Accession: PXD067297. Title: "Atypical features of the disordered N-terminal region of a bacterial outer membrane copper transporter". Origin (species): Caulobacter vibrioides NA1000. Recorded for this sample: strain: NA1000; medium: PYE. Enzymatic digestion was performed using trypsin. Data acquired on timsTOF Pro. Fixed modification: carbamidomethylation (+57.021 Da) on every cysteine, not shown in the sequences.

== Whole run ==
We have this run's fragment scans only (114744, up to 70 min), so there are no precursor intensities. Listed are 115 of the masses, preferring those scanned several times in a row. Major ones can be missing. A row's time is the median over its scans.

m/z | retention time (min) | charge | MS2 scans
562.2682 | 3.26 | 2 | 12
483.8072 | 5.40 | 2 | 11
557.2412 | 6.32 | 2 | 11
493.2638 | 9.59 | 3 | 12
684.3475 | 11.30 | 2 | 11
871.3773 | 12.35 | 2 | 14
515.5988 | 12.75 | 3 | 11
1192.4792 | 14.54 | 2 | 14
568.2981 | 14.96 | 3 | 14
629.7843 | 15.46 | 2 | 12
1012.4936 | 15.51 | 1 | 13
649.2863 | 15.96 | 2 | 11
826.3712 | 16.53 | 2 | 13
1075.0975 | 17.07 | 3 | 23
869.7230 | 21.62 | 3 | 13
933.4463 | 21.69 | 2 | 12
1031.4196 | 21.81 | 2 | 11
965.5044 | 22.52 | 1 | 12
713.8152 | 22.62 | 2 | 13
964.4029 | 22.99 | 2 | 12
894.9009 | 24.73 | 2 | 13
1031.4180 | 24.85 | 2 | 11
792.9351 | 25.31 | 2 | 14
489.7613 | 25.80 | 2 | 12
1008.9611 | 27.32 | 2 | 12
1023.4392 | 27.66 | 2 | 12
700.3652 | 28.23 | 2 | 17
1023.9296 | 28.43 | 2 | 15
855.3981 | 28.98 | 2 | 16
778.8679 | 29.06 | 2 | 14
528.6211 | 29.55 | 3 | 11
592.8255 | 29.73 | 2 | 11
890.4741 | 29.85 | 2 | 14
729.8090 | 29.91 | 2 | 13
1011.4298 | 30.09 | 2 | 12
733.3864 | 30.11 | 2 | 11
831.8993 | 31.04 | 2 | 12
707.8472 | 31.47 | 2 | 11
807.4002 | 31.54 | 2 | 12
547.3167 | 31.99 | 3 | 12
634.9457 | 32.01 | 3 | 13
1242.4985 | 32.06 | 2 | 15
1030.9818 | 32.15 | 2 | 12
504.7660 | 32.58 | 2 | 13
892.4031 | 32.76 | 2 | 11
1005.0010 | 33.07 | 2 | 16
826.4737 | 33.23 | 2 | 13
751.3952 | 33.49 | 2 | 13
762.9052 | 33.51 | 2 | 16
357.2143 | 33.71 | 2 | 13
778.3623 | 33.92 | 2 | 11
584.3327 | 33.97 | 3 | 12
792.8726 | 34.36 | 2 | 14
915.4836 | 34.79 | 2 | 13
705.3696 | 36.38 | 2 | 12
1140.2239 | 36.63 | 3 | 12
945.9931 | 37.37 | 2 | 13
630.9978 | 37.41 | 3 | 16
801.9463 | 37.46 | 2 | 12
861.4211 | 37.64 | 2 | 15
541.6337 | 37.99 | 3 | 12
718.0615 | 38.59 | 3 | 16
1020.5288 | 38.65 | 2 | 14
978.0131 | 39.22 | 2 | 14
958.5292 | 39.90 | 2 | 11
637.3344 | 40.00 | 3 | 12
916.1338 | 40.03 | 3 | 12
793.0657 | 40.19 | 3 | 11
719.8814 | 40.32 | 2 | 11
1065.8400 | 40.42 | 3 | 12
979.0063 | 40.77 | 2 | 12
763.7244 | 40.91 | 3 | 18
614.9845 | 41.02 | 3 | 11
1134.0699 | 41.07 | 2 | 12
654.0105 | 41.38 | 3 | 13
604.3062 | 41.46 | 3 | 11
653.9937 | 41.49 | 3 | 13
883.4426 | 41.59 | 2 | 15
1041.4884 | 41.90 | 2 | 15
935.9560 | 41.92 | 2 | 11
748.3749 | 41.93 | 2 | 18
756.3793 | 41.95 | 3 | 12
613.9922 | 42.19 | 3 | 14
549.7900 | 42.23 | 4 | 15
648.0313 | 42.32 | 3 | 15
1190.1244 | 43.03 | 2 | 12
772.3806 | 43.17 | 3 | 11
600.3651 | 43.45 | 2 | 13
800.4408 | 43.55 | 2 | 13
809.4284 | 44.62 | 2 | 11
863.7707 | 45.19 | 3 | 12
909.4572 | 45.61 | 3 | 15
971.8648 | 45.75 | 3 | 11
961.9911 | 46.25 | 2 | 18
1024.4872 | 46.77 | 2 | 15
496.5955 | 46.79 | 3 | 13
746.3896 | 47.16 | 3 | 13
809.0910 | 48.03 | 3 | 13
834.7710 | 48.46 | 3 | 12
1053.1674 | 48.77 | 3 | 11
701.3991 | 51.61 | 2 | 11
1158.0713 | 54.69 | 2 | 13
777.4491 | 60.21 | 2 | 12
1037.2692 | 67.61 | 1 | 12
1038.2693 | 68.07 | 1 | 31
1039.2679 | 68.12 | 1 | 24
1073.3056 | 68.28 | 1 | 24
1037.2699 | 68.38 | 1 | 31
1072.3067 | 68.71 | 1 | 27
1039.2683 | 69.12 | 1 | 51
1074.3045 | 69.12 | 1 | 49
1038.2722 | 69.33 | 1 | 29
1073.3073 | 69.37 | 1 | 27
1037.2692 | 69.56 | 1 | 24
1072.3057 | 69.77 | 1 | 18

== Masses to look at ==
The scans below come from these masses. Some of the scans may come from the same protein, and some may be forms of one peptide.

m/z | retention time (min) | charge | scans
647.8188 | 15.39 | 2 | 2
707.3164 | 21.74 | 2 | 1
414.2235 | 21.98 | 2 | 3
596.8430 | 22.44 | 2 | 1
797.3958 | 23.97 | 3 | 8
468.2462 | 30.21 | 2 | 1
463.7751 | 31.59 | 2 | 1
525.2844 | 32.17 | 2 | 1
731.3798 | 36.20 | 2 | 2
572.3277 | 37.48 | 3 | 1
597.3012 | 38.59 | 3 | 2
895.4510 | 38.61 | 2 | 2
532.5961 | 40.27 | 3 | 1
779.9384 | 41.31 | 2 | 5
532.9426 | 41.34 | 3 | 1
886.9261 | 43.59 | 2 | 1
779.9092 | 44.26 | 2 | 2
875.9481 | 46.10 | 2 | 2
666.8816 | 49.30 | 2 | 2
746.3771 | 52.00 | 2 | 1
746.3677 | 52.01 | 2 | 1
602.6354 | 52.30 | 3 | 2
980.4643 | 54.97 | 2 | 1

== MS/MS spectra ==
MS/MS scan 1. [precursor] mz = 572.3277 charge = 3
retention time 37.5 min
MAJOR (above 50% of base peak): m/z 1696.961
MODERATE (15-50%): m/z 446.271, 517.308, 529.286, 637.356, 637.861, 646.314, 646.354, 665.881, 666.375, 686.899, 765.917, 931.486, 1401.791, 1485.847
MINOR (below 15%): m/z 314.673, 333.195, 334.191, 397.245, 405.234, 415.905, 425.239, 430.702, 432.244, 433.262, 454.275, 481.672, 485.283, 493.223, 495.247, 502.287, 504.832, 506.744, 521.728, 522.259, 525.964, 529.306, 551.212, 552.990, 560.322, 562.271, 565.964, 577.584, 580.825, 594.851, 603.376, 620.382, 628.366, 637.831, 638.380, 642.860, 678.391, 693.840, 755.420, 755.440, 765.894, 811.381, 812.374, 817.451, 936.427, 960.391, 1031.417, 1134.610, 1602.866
Putative peptide: QTLVLTKDAVEAISAR (99%)
Source protein: Large ribosomal subunit protein uL4 (rplD, B8H4D5)
Fragment matches: 314.673 [y6-H2O++] | 333.195 [y3+] | 425.239 [b4-NH3+] | 446.271 [y4+] | 517.308 [y5+] | 580.825 [y11++] | 628.366 [y12-H2O++] | 637.356 [y12++] | 637.861 [y12++ M+1] | 638.380 [b6-H2O+] | 646.354 [y6+] | 678.391 [y13-NH3++] | 686.899 [y13++] | 931.486 [y9+] | 1485.847 [y14+]

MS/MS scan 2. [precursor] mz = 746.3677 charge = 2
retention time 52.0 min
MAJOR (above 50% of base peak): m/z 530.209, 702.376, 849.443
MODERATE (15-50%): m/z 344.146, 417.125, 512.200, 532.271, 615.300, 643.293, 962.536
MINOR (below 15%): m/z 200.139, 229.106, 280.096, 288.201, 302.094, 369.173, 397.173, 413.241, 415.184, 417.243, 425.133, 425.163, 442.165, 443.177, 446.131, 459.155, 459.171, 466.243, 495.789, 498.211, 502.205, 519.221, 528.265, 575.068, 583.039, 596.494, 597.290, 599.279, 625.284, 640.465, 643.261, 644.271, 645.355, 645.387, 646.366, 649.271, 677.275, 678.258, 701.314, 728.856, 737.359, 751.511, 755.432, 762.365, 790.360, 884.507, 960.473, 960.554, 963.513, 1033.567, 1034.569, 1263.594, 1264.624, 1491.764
Putative peptide: DLDDAIFGIDEIR (99%)
Source protein: Large ribosomal subunit protein uL4 (rplD, B8H4D5)
Fragment matches: 288.201 [y2+] | 344.146 [b3+] | 415.184 [int(LDDA)] | 417.243 [y3+] | 459.171 [b4+] | 512.200 [b5-H2O+] | 530.209 [b5+] | 532.271 [y4+] | 615.300 [a6+] | 625.284 [b6-H2O+] | 643.293 [b6+] | 645.355 [y5+] | 702.376 [y6+] | 737.359 [precursor-H2O++] | 762.365 [a7+] | 790.360 [b7+] | 849.443 [y7+] | 960.473 [b9+] | 962.536 [y8+] | 1033.567 [y9+] | 1034.569 [y9+ M+1]

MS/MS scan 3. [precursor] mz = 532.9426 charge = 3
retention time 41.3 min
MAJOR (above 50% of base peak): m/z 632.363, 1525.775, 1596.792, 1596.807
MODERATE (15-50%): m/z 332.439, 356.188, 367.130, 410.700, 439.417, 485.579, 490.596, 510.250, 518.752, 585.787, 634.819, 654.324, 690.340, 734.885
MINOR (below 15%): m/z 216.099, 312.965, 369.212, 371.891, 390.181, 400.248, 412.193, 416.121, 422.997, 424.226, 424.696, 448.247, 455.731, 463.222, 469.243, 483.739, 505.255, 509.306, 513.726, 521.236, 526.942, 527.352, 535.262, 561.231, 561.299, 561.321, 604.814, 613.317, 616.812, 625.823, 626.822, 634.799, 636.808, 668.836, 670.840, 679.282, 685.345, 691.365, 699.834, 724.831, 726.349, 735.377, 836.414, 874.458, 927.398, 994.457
Putative peptide: AGSLVVVDSVALTEAK, carrying a calcium ion in place of two protons (+37.947 Da) at an undetermined site (40%)
Source protein: Large ribosomal subunit protein uL4 (rplD, B8H4D5), if the peptide is right
Fragment matches: 216.099 [b3+] | 448.247 [y4+] | 509.306 [b6-H2O+] | 526.942 [precursor-H2O+++] | 561.321 [y5+] | 625.823 [y12-H2O++] | 632.363 [y6+] | 634.819 [y12++] | 691.365 [y13++] | 734.885 [y14++] | 1525.775 [y15+] | 1596.807 [precursor+]

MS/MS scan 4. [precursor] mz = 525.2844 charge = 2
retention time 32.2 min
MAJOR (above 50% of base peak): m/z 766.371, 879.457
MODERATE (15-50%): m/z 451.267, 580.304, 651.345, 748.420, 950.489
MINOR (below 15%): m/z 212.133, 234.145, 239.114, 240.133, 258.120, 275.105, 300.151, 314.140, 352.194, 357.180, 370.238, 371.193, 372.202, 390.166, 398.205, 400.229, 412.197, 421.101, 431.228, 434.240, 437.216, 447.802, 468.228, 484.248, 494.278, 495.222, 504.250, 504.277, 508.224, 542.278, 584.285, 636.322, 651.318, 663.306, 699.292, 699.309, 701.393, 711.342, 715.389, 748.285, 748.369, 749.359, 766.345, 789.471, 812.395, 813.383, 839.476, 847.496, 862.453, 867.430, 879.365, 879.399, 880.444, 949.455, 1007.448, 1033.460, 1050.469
Putative peptide: VALDAEYLR (99%)
Source protein: Undecaprenyl-phosphate beta-N-acetyl-D-fucosaminephosphotransferase (CCNA_01553, A0A0H3C8D9)
Fragment matches: 371.193 [int(ALDA)] | 431.228 [y7-H2O++] | 434.240 [y3-NH3+] | 451.267 [y3+] | 580.304 [y4+] | 651.345 [y5+] | 748.369 [y6-H2O+] | 766.371 [y6+] | 879.457 [y7+] | 950.489 [y8+]
Further peaks fit a co-eluting peptide: THLDFFDR (2+, m/z 525.75): 239.114 [b2+] | 352.194 [b3+] | 437.216 [y3+] | 584.285 [y4+] | 699.309 [y5+] | 812.395 [y6+] | 949.455 [y7+]

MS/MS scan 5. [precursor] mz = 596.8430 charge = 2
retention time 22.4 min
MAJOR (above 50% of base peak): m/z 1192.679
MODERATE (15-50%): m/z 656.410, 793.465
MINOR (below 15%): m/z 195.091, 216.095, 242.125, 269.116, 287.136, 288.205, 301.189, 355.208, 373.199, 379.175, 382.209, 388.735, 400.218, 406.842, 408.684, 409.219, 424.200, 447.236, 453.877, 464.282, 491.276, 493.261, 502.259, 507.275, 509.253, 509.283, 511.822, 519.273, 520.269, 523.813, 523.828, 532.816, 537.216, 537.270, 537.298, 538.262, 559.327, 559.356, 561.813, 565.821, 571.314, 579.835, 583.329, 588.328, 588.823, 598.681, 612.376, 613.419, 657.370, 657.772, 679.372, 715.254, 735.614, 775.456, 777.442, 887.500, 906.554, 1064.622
Putative peptide: GAGTLHPATVLR (99%)
Source protein: Glycine--tRNA ligase alpha subunit (glyQ, B8H516)
Fragment matches: 287.136 [b4+] | 288.205 [y2+] | 382.209 [b5-H2O+] | 400.218 [b5+] | 409.219 [int(GTLH)] | 509.283 [a6+] | 519.273 [b6-H2O+] | 523.813 [y10-H2O++] | 532.816 [y10++] | 537.270 [b6+] | 559.327 [y11-H2O++] | 559.356 [y5+] | 588.328 [precursor-NH3++] | 656.410 [y6+] | 775.456 [y7-H2O+] | 793.465 [y7+] | 906.554 [y8+] | 1064.622 [y10+] | 1192.679 [precursor+]

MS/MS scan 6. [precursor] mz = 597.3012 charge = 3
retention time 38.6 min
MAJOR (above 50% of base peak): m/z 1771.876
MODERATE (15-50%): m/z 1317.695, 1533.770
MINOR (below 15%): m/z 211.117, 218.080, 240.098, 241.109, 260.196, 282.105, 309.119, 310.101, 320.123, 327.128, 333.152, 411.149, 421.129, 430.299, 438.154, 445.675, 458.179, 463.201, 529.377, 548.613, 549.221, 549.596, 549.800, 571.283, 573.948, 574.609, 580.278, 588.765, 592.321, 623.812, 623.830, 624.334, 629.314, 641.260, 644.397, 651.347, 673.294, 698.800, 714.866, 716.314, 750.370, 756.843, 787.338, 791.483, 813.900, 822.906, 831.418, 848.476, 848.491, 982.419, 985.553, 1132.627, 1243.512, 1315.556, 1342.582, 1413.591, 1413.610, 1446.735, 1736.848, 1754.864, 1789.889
Putative peptide: QQSEANFHGFDVAVLK (99%)
Source protein: Glycine--tRNA ligase alpha subunit (glyQ, B8H516)
Fragment matches: 240.098 [b2-NH3+] | 260.196 [y2+] | 320.123 [int(GFD)] | 327.128 [b3-NH3+] | 430.299 [y4+] | 463.201 [b8-NH3++] | 529.377 [y5+] | 623.830 [y11++] | 624.334 [y11++ M+1] | 641.260 [b6-NH3+] | 644.397 [y6+] | 714.866 [y13-H2O++] | 716.314 [b13++] | 756.843 [b14-H2O++] | 787.338 [b7-H2O+] | 822.906 [y15-NH3++] | 831.418 [y15++] | 848.491 [y8+] | 982.419 [b9-NH3+] | 985.553 [y9+] | 1132.627 [y10+] | 1243.512 [b11-H2O+] | 1317.695 [y12+] | 1342.582 [b12-H2O+] | 1413.610 [b13-H2O+] | 1446.735 [y13+] | 1533.770 [y14+] | 1789.889 [precursor+]

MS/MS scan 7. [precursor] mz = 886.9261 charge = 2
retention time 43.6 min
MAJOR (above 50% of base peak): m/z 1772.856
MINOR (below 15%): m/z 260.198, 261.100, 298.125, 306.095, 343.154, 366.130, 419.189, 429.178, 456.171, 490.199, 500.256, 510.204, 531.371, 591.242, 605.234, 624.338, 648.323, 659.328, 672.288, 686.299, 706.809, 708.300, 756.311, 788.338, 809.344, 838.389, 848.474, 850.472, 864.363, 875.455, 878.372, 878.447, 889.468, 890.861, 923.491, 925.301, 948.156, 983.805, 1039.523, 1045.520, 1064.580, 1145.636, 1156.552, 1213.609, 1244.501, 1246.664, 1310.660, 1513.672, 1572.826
Putative peptide: (-17.03)-QQSEANFHGFDVAVLK (90%)
Source protein: Glycine--tRNA ligase alpha subunit (glyQ, B8H516)
Fragment matches: 260.198 [y2+] | 456.171 [b4+] | 672.288 [b12++] | 1244.501 [b11+] | 1246.664 [y11+] | 1513.672 [b14+] | 1772.856 [precursor+]

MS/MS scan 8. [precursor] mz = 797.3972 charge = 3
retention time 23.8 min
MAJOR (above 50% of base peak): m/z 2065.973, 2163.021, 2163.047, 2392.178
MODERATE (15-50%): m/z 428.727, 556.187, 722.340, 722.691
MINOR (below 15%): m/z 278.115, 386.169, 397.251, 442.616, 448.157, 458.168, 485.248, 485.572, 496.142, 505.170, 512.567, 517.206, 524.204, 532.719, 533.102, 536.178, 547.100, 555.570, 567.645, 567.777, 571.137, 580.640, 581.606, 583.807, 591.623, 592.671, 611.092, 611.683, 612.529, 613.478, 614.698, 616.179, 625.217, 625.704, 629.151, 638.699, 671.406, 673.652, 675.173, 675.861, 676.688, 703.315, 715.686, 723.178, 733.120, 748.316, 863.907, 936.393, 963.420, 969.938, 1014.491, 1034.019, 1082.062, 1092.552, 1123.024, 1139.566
Putative peptide: not identified

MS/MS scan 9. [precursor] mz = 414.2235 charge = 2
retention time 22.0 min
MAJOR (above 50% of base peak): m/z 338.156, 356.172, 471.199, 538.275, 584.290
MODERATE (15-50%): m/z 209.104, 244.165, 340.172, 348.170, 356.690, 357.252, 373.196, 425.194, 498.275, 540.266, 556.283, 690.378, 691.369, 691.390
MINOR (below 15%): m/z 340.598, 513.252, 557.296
Putative peptide: HAFDLPK (95%)
Source protein: Large ribosomal subunit protein uL4 (rplD, B8H4D5)
Fragment matches: 209.104 [b2+] | 244.165 [y2+] | 338.156 [b3-H2O+] | 356.172 [b3+] | 357.252 [y3+] | 471.199 [b4+] | 584.290 [b5+] | 690.378 [y6+]

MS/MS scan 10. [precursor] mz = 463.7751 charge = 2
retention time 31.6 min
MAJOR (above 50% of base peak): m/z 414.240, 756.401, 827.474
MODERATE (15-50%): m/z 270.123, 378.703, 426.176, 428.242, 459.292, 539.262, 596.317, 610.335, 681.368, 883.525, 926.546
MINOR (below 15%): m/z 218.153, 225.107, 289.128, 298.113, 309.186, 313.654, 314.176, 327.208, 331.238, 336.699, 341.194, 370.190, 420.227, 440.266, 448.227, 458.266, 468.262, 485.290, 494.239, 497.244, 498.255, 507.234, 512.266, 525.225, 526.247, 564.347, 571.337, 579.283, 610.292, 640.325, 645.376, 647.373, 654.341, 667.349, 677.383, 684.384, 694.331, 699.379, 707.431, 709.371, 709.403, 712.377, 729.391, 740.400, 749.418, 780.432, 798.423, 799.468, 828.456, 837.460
Putative peptide: VVT(-18.01)WQLAK (85%)
Source protein: Large ribosomal subunit protein uL4 (rplD, B8H4D5)
Fragment matches: 218.153 [y2+] | 331.238 [y3+] | 414.240 [y7++] | 440.266 [a4+] | 459.292 [y4+] | 468.262 [b4+] | 579.283 [b5-NH3+] | 596.317 [b5+] | 645.376 [y5+] | 709.403 [b6+] | 780.432 [b7+] | 827.474 [y7+] | 926.546 [precursor+]

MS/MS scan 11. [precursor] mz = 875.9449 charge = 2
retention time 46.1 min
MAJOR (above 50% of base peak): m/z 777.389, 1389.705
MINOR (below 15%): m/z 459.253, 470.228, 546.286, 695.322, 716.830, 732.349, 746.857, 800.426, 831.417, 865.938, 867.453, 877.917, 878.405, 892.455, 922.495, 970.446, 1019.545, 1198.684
Putative peptide: VVYPSGEVEIDFLQR (90%)
Source protein: MviM-like NAD-dependent oxidoreductase (CCNA_02094, A0A0H3CB32)
Fragment matches: 459.253 [b4+] | 546.286 [b5+] | 732.349 [b7+] | 831.417 [b8+] | 1019.545 [y8+] | 1389.705 [y12+]

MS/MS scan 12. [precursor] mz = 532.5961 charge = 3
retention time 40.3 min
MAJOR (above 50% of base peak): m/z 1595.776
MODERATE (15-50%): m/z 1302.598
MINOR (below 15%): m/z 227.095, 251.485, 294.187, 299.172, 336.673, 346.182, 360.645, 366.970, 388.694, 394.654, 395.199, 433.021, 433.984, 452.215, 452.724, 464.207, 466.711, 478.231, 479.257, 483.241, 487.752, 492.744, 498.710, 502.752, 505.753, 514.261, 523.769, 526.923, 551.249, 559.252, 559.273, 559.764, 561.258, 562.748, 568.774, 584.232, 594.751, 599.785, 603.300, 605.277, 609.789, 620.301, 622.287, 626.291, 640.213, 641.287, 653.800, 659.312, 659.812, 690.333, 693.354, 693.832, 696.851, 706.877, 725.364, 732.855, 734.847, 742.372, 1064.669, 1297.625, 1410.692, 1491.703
Putative peptide: NALVIAGPEVDANFK and a calcium ion in place of two protons (+37.947 Da), position not fixed by the fragments (35%)
Source protein: Large ribosomal subunit protein uL4 (rplD, B8H4D5), if the peptide is right
Fragment matches: 299.172 [b3+] | 479.257 [y4+] | 498.710 [y9-H2O++] | 526.923 [precursor-NH3+++] | 693.354 [y6+] | 696.851 [y13-H2O++] | 732.855 [y14-NH3++] | 1297.625 [y12+] | 1302.598 [b13+] | 1410.692 [y13+] | 1595.776 [precursor+]

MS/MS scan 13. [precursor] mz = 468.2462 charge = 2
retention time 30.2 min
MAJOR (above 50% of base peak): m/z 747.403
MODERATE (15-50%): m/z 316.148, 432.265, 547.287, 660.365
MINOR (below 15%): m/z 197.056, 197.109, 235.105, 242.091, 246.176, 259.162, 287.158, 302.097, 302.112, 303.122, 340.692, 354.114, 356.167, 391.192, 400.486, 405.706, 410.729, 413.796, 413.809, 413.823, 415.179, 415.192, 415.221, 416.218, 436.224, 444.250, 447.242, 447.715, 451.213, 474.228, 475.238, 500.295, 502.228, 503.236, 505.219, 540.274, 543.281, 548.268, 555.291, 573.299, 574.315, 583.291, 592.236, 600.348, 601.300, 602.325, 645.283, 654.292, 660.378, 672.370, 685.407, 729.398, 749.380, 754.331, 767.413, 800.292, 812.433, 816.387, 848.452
Putative peptide: STSLDWVK (99%)
Source protein: MviM-like NAD-dependent oxidoreductase (CCNA_02094, A0A0H3CB32)
Fragment matches: 302.112 [int(DW)] | 316.148 [int(SLD)] | 416.218 [y7-NH3++] | 432.265 [y3+] | 502.228 [int(SLDW)] | 547.287 [y4+] | 660.378 [y5+] | 729.398 [y6-H2O+] | 747.403 [y6+] | 848.452 [y7+]

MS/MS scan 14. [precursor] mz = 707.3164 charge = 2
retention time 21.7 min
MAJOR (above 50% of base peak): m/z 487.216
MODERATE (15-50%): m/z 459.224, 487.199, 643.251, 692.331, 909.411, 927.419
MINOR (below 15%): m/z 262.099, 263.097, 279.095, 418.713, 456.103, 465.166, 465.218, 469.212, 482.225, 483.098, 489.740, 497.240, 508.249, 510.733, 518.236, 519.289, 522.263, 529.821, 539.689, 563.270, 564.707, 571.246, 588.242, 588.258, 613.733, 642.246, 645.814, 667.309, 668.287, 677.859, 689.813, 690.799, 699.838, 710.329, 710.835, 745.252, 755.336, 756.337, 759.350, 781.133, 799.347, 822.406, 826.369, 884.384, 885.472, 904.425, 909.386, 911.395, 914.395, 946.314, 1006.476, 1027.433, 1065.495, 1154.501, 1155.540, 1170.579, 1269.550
Putative peptide: LCAHCLATPGADQ (99%)
Source protein: Glyoxalase family protein (CCNA_00112, A0A0H3C4I4)
Fragment matches: 262.099 [y2+] | 469.212 [y5-H2O+] | 482.225 [b4+] | 487.216 [y5+] | 571.246 [y6-NH3+] | 588.258 [y6+] | 642.246 [b5+] | 755.336 [b6+] | 826.369 [b7+] | 909.411 [b8-H2O+] | 914.395 [y9-H2O+] | 927.419 [b8+] | 1006.476 [b9-H2O+]

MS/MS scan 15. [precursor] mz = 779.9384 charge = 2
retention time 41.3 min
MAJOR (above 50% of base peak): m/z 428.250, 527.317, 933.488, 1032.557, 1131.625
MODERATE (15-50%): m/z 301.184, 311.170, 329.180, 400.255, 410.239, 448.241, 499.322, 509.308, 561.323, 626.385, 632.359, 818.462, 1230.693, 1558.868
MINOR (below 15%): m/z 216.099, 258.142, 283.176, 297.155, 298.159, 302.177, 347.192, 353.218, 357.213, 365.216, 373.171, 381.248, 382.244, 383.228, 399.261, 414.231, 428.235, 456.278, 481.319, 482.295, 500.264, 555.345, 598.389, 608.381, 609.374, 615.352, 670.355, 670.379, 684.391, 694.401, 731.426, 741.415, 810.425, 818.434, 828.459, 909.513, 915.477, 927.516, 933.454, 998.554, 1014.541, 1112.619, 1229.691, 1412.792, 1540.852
Putative peptide: AGSLVVVDSVALTEAK (99%)
Source protein: Large ribosomal subunit protein uL4 (rplD, B8H4D5)
Fragment matches: 216.099 [b3+] | 258.142 [int(GSL)] | 311.170 [b4-H2O+] | 329.180 [b4+] | 347.192 [y3+] | 357.213 [int(GSLV)] | 373.171 [int(DSVA)] | 399.261 [int(SLVV)] | 400.255 [a5+] | 410.239 [b5-H2O+] | 428.250 [b5+] | 448.241 [y4+] | 499.322 [a6+] | 509.308 [b6-H2O+] | 527.317 [b6+] | 561.323 [y5+] | 598.389 [a7+] | 608.381 [b7-H2O+] | 626.385 [b7+] | 632.359 [y6+] | 731.426 [y7+] | 741.415 [b8+] | 810.425 [b9-H2O+] | 818.462 [y8+] | 828.459 [b9+] | 909.513 [b10-H2O+] | 915.477 [y9-H2O+] | 927.516 [b10+] | 933.488 [y9+] | 998.554 [b11+] | 1014.541 [y10-H2O+] | 1032.557 [y10+] | 1131.625 [y11+] | 1230.693 [y12+] | 1412.792 [y14-H2O+] | 1558.868 [precursor+]

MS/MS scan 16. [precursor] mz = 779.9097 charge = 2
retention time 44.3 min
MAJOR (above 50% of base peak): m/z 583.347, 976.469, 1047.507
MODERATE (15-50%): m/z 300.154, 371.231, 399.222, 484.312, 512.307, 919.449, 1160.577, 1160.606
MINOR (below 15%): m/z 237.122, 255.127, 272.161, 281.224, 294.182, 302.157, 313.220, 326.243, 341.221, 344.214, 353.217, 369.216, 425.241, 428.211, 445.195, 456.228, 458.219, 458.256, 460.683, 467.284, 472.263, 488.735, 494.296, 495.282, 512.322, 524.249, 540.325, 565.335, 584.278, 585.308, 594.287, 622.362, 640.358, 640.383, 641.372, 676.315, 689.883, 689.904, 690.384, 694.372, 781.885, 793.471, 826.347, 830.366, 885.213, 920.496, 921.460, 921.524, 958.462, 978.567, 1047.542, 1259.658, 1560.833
Putative peptide: N(+0.98)ALVIAGPEVDANFK (95%)
Source protein: Large ribosomal subunit protein uL4 (rplD, B8H4D5)
Fragment matches: 272.161 [a3+] | 294.182 [y2+] | 300.154 [b3+] | 326.243 [int(LVI)] | 399.222 [b4+] | 484.312 [a5+] | 488.735 [y9++] | 494.296 [b5-H2O+] | 495.282 [b5-NH3+] | 512.307 [b5+] | 565.335 [b6-H2O+] | 583.347 [b6+] | 594.287 [y5+] | 622.362 [b7-H2O+] | 640.358 [b7+] | 919.449 [y8+] | 958.462 [y9-H2O+] | 976.469 [y9+] | 1047.507 [y10+] | 1259.658 [y12+]

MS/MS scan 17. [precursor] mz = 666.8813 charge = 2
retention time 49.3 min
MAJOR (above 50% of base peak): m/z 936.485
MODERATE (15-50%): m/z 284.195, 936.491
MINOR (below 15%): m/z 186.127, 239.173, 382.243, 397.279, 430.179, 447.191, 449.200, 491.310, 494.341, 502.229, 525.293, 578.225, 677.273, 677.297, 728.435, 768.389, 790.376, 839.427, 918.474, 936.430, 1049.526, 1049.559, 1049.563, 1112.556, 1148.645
Putative peptide: ALVLPAYDMVLK (99%)
Source protein: Glycine--tRNA ligase alpha subunit (glyQ, B8H516)
Fragment matches: 284.195 [b3+] | 397.279 [b4+] | 494.341 [b5+] | 525.293 [y9++] | 578.225 [int(PAYDM)] | 677.297 [int(PAYDMV)] | 728.435 [b7+] | 768.389 [y6+] | 839.427 [y7+] | 918.474 [y8-H2O+] | 936.485 [y8+] | 1049.563 [y9+] | 1148.645 [y10+]

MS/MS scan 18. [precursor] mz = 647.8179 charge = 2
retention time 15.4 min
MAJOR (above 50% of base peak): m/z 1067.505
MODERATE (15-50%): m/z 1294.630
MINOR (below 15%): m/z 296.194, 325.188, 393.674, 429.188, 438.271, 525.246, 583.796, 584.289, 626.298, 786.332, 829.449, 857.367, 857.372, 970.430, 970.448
Putative peptide: AGVPLACGHQER (99%)
Source protein: MviM-like NAD-dependent oxidoreductase (CCNA_02094, A0A0H3CB32)
Fragment matches: 325.188 [b4+] | 393.674 [y6++] | 429.188 [y7++] | 438.271 [b5+] | 525.246 [y9-H2O++] | 583.796 [y10++] | 626.298 [y5+] | 786.332 [y6+] | 857.367 [y7+] | 970.448 [y8+] | 1067.505 [y9+] | 1294.630 [precursor+]

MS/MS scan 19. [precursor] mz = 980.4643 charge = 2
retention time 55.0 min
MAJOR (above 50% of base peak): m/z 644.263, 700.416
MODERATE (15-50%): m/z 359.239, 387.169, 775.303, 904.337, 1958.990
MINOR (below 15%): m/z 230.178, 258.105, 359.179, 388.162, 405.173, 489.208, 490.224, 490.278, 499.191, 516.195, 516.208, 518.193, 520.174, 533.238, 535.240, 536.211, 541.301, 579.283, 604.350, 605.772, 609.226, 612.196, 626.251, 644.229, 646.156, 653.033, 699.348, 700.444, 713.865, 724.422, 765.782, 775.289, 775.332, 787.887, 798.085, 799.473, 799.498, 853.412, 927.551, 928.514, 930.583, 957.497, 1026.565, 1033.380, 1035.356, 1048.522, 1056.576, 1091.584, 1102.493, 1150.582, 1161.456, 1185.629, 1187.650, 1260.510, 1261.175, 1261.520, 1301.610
Putative peptide: (-17.03)-QQFEQMEEQVPLMLAR (99%)
Source protein: Glycine--tRNA ligase alpha subunit (glyQ, B8H516)
Fragment matches: 359.239 [y3+] | 387.169 [b3+] | 405.173 [int(QFE)] | 490.278 [y4+] | 499.191 [b4-NH3+] | 516.208 [b4+] | 518.193 [int(EQME)] | 533.238 [int(QFEQ)] | 626.251 [b5-H2O+] | 644.263 [b5+] | 700.416 [y6+] | 713.865 [y12-H2O++] | 775.303 [b6+] | 799.498 [y7+] | 904.337 [b7+] | 927.551 [y8+] | 1033.380 [b8+] | 1056.576 [y9+] | 1161.456 [b9+] | 1185.629 [y10+] | 1260.510 [b10+]

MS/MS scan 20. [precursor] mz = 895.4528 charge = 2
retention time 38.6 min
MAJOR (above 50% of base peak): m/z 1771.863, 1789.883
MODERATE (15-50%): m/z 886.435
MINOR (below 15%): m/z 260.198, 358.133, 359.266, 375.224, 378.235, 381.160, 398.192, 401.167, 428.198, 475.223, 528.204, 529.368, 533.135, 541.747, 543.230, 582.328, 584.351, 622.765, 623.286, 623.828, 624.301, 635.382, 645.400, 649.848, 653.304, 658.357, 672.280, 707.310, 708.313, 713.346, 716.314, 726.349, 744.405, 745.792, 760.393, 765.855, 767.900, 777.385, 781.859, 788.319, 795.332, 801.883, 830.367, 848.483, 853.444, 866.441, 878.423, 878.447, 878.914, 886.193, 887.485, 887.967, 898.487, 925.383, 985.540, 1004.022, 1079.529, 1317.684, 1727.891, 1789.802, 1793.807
The same neutral mass as scan 6, in a different charge state and at about the same time. Recurring here: scan 6's b13++, y2+, y5+, y8+, y9+, y11++ and y12+.
Putative peptide: QQSEANFHGFDVAVLK (90%)
Source protein: Glycine--tRNA ligase alpha subunit (glyQ, B8H516)
Fragment matches: 260.198 [y2+] | 359.266 [y3+] | 529.368 [y5+] | 623.828 [y11++] | 672.280 [b12-NH3++] | 707.310 [b13-H2O++] | 716.314 [b13++] | 765.855 [b14++] | 788.319 [b7-NH3+] | 848.483 [y8+] | 886.435 [precursor-H2O++] | 925.383 [b8-NH3+] | 985.540 [y9+] | 1317.684 [y12+] | 1789.883 [precursor+]

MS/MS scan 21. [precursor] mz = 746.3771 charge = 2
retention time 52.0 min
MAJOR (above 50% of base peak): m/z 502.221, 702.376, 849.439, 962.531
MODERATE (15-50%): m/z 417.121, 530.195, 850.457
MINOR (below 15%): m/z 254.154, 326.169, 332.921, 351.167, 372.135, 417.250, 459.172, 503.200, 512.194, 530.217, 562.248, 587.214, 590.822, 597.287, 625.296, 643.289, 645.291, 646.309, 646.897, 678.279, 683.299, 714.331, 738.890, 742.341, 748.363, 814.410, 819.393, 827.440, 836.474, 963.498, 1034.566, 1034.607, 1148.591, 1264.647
Same precursor as scan 2 and at about the same time. The peaks in common include scan 2's b4+, b5+, b6+, y3+, y6+, y7+ and y8+.
Putative peptide: DLDDAIFGIDEIR (90%)
Source protein: Large ribosomal subunit protein uL4 (rplD, B8H4D5)
Fragment matches: 417.250 [y3+] | 459.172 [b4+] | 512.194 [b5-H2O+] | 530.217 [b5+] | 643.289 [b6+] | 702.376 [y6+] | 849.439 [y7+] | 962.531 [y8+] | 1148.591 [y10+]

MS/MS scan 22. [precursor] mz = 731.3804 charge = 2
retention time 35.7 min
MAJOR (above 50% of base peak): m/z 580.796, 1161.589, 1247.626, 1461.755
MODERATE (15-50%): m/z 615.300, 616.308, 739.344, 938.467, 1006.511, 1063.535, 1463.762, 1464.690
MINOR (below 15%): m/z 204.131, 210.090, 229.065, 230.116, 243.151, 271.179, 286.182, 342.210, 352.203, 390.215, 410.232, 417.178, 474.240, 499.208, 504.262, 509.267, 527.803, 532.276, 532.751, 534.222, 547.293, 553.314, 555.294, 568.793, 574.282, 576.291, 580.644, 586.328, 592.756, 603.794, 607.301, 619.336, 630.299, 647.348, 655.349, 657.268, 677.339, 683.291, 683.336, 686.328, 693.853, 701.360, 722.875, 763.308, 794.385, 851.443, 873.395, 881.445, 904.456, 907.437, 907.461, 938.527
Putative peptide: LTSPGPGLYWSQR (99%)
Source protein: Undecaprenyl-phosphate beta-N-acetyl-D-fucosaminephosphotransferase (CCNA_01553, A0A0H3C8D9)
Fragment matches: 390.215 [y3+] | 532.276 [y9++] | 576.291 [y4+] | 580.796 [y10++] | 615.300 [y11-H2O++] | 722.875 [precursor-NH3++] | 739.344 [y5+] | 1006.511 [y8+] | 1063.535 [y9+] | 1247.626 [y11+] | 1461.755 [precursor+]

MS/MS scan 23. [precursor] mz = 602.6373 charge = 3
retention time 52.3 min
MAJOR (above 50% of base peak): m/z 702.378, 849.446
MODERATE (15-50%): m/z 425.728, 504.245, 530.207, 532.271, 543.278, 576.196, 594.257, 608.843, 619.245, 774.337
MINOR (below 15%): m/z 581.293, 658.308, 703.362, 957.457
Compared with scan 21, the neutral mass is about 314.15 Da heavier. Shared peaks include scan 21's y6+ and y7+. Shifted by that mass: that scan's b6+ to 957.457 (b10+ here).
Putative peptide: AGSVDLDDAIFGIDEIR (90%)
Source protein: Large ribosomal subunit protein uL4 (rplD, B8H4D5)
Fragment matches: 532.271 [y4+] | 543.278 [b6+] | 658.308 [b7+] | 702.378 [y6+] | 849.446 [y7+] | 957.457 [b10+]

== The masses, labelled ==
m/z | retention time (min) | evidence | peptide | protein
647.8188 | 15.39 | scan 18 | AGVPLACGHQER | MviM-like NAD-dependent oxidoreductase (A0A0H3CB32)
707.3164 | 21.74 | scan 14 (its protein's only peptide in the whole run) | LCAHCLATPGADQ | Glyoxalase family protein (A0A0H3C4I4) (rests on one peptide)
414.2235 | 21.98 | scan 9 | HAFDLPK | rplD
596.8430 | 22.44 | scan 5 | GAGTLHPATVLR | glyQ
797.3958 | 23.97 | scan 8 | unknown | -
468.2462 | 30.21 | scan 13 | STSLDWVK | MviM-like NAD-dependent oxidoreductase (A0A0H3CB32)
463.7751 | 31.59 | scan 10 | VVT(-18.01)WQLAK | rplD
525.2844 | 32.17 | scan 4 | VALDAEYLR | Undecaprenyl-phosphate beta-N-acetyl-D-fucosaminephosphotransferase (A0A0H3C8D9)
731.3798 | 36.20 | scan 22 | LTSPGPGLYWSQR | Undecaprenyl-phosphate beta-N-acetyl-D-fucosaminephosphotransferase (A0A0H3C8D9)
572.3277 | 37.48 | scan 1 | QTLVLTKDAVEAISAR | rplD
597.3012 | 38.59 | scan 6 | QQSEANFHGFDVAVLK | glyQ
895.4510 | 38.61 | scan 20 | QQSEANFHGFDVAVLK | glyQ
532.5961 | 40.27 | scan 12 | NALVIAGPEVDANFK plus a calcium ion in place of two protons (+37.947 Da), site not determined (only a guess) | rplD, if the peptide is right
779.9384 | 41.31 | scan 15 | AGSLVVVDSVALTEAK | rplD
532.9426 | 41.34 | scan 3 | AGSLVVVDSVALTEAK plus a calcium ion in place of two protons (+37.947 Da), site not determined (only a guess) | rplD, if the peptide is right
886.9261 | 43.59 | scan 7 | (-17.03)-QQSEANFHGFDVAVLK | glyQ
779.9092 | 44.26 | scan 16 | N(+0.98)ALVIAGPEVDANFK | rplD
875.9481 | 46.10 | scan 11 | VVYPSGEVEIDFLQR | MviM-like NAD-dependent oxidoreductase (A0A0H3CB32)
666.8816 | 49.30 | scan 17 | ALVLPAYDMVLK | glyQ
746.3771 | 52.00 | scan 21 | DLDDAIFGIDEIR | rplD
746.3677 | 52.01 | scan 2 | DLDDAIFGIDEIR | rplD
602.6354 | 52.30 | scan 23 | AGSVDLDDAIFGIDEIR | rplD
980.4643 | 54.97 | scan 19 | (-17.03)-QQFEQMEEQVPLMLAR | glyQ

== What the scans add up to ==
- Scans 1, 2, 9, 10, 15, 16, 21 and 23: 7 peptides of Large ribosomal subunit protein uL4 (rplD, B8H4D5). These scans cover residues 13-29, 36-43, 97-103, 120-135, 150-164 and 190-205 of its 212 residues. Scans 3 and 12 may belong here too.
- Scans 4 and 22: 2 peptides of Undecaprenyl-phosphate beta-N-acetyl-D-fucosaminephosphotransferase (CCNA_01553, A0A0H3C8D9). These scans cover residues 30-42 and 152-160 of its 186 residues.
- Scans 5, 6, 7, 17, 19 and 20: 4 peptides of Glycine--tRNA ligase alpha subunit (glyQ, B8H516). These scans cover residues 36-47, 207-238 and 244-255 of its 299 residues.
- Scans 11, 13 and 18: 3 peptides of MviM-like NAD-dependent oxidoreductase (CCNA_02094, A0A0H3CB32). These scans cover residues 113-124, 191-198 and 226-240 of its 305 residues.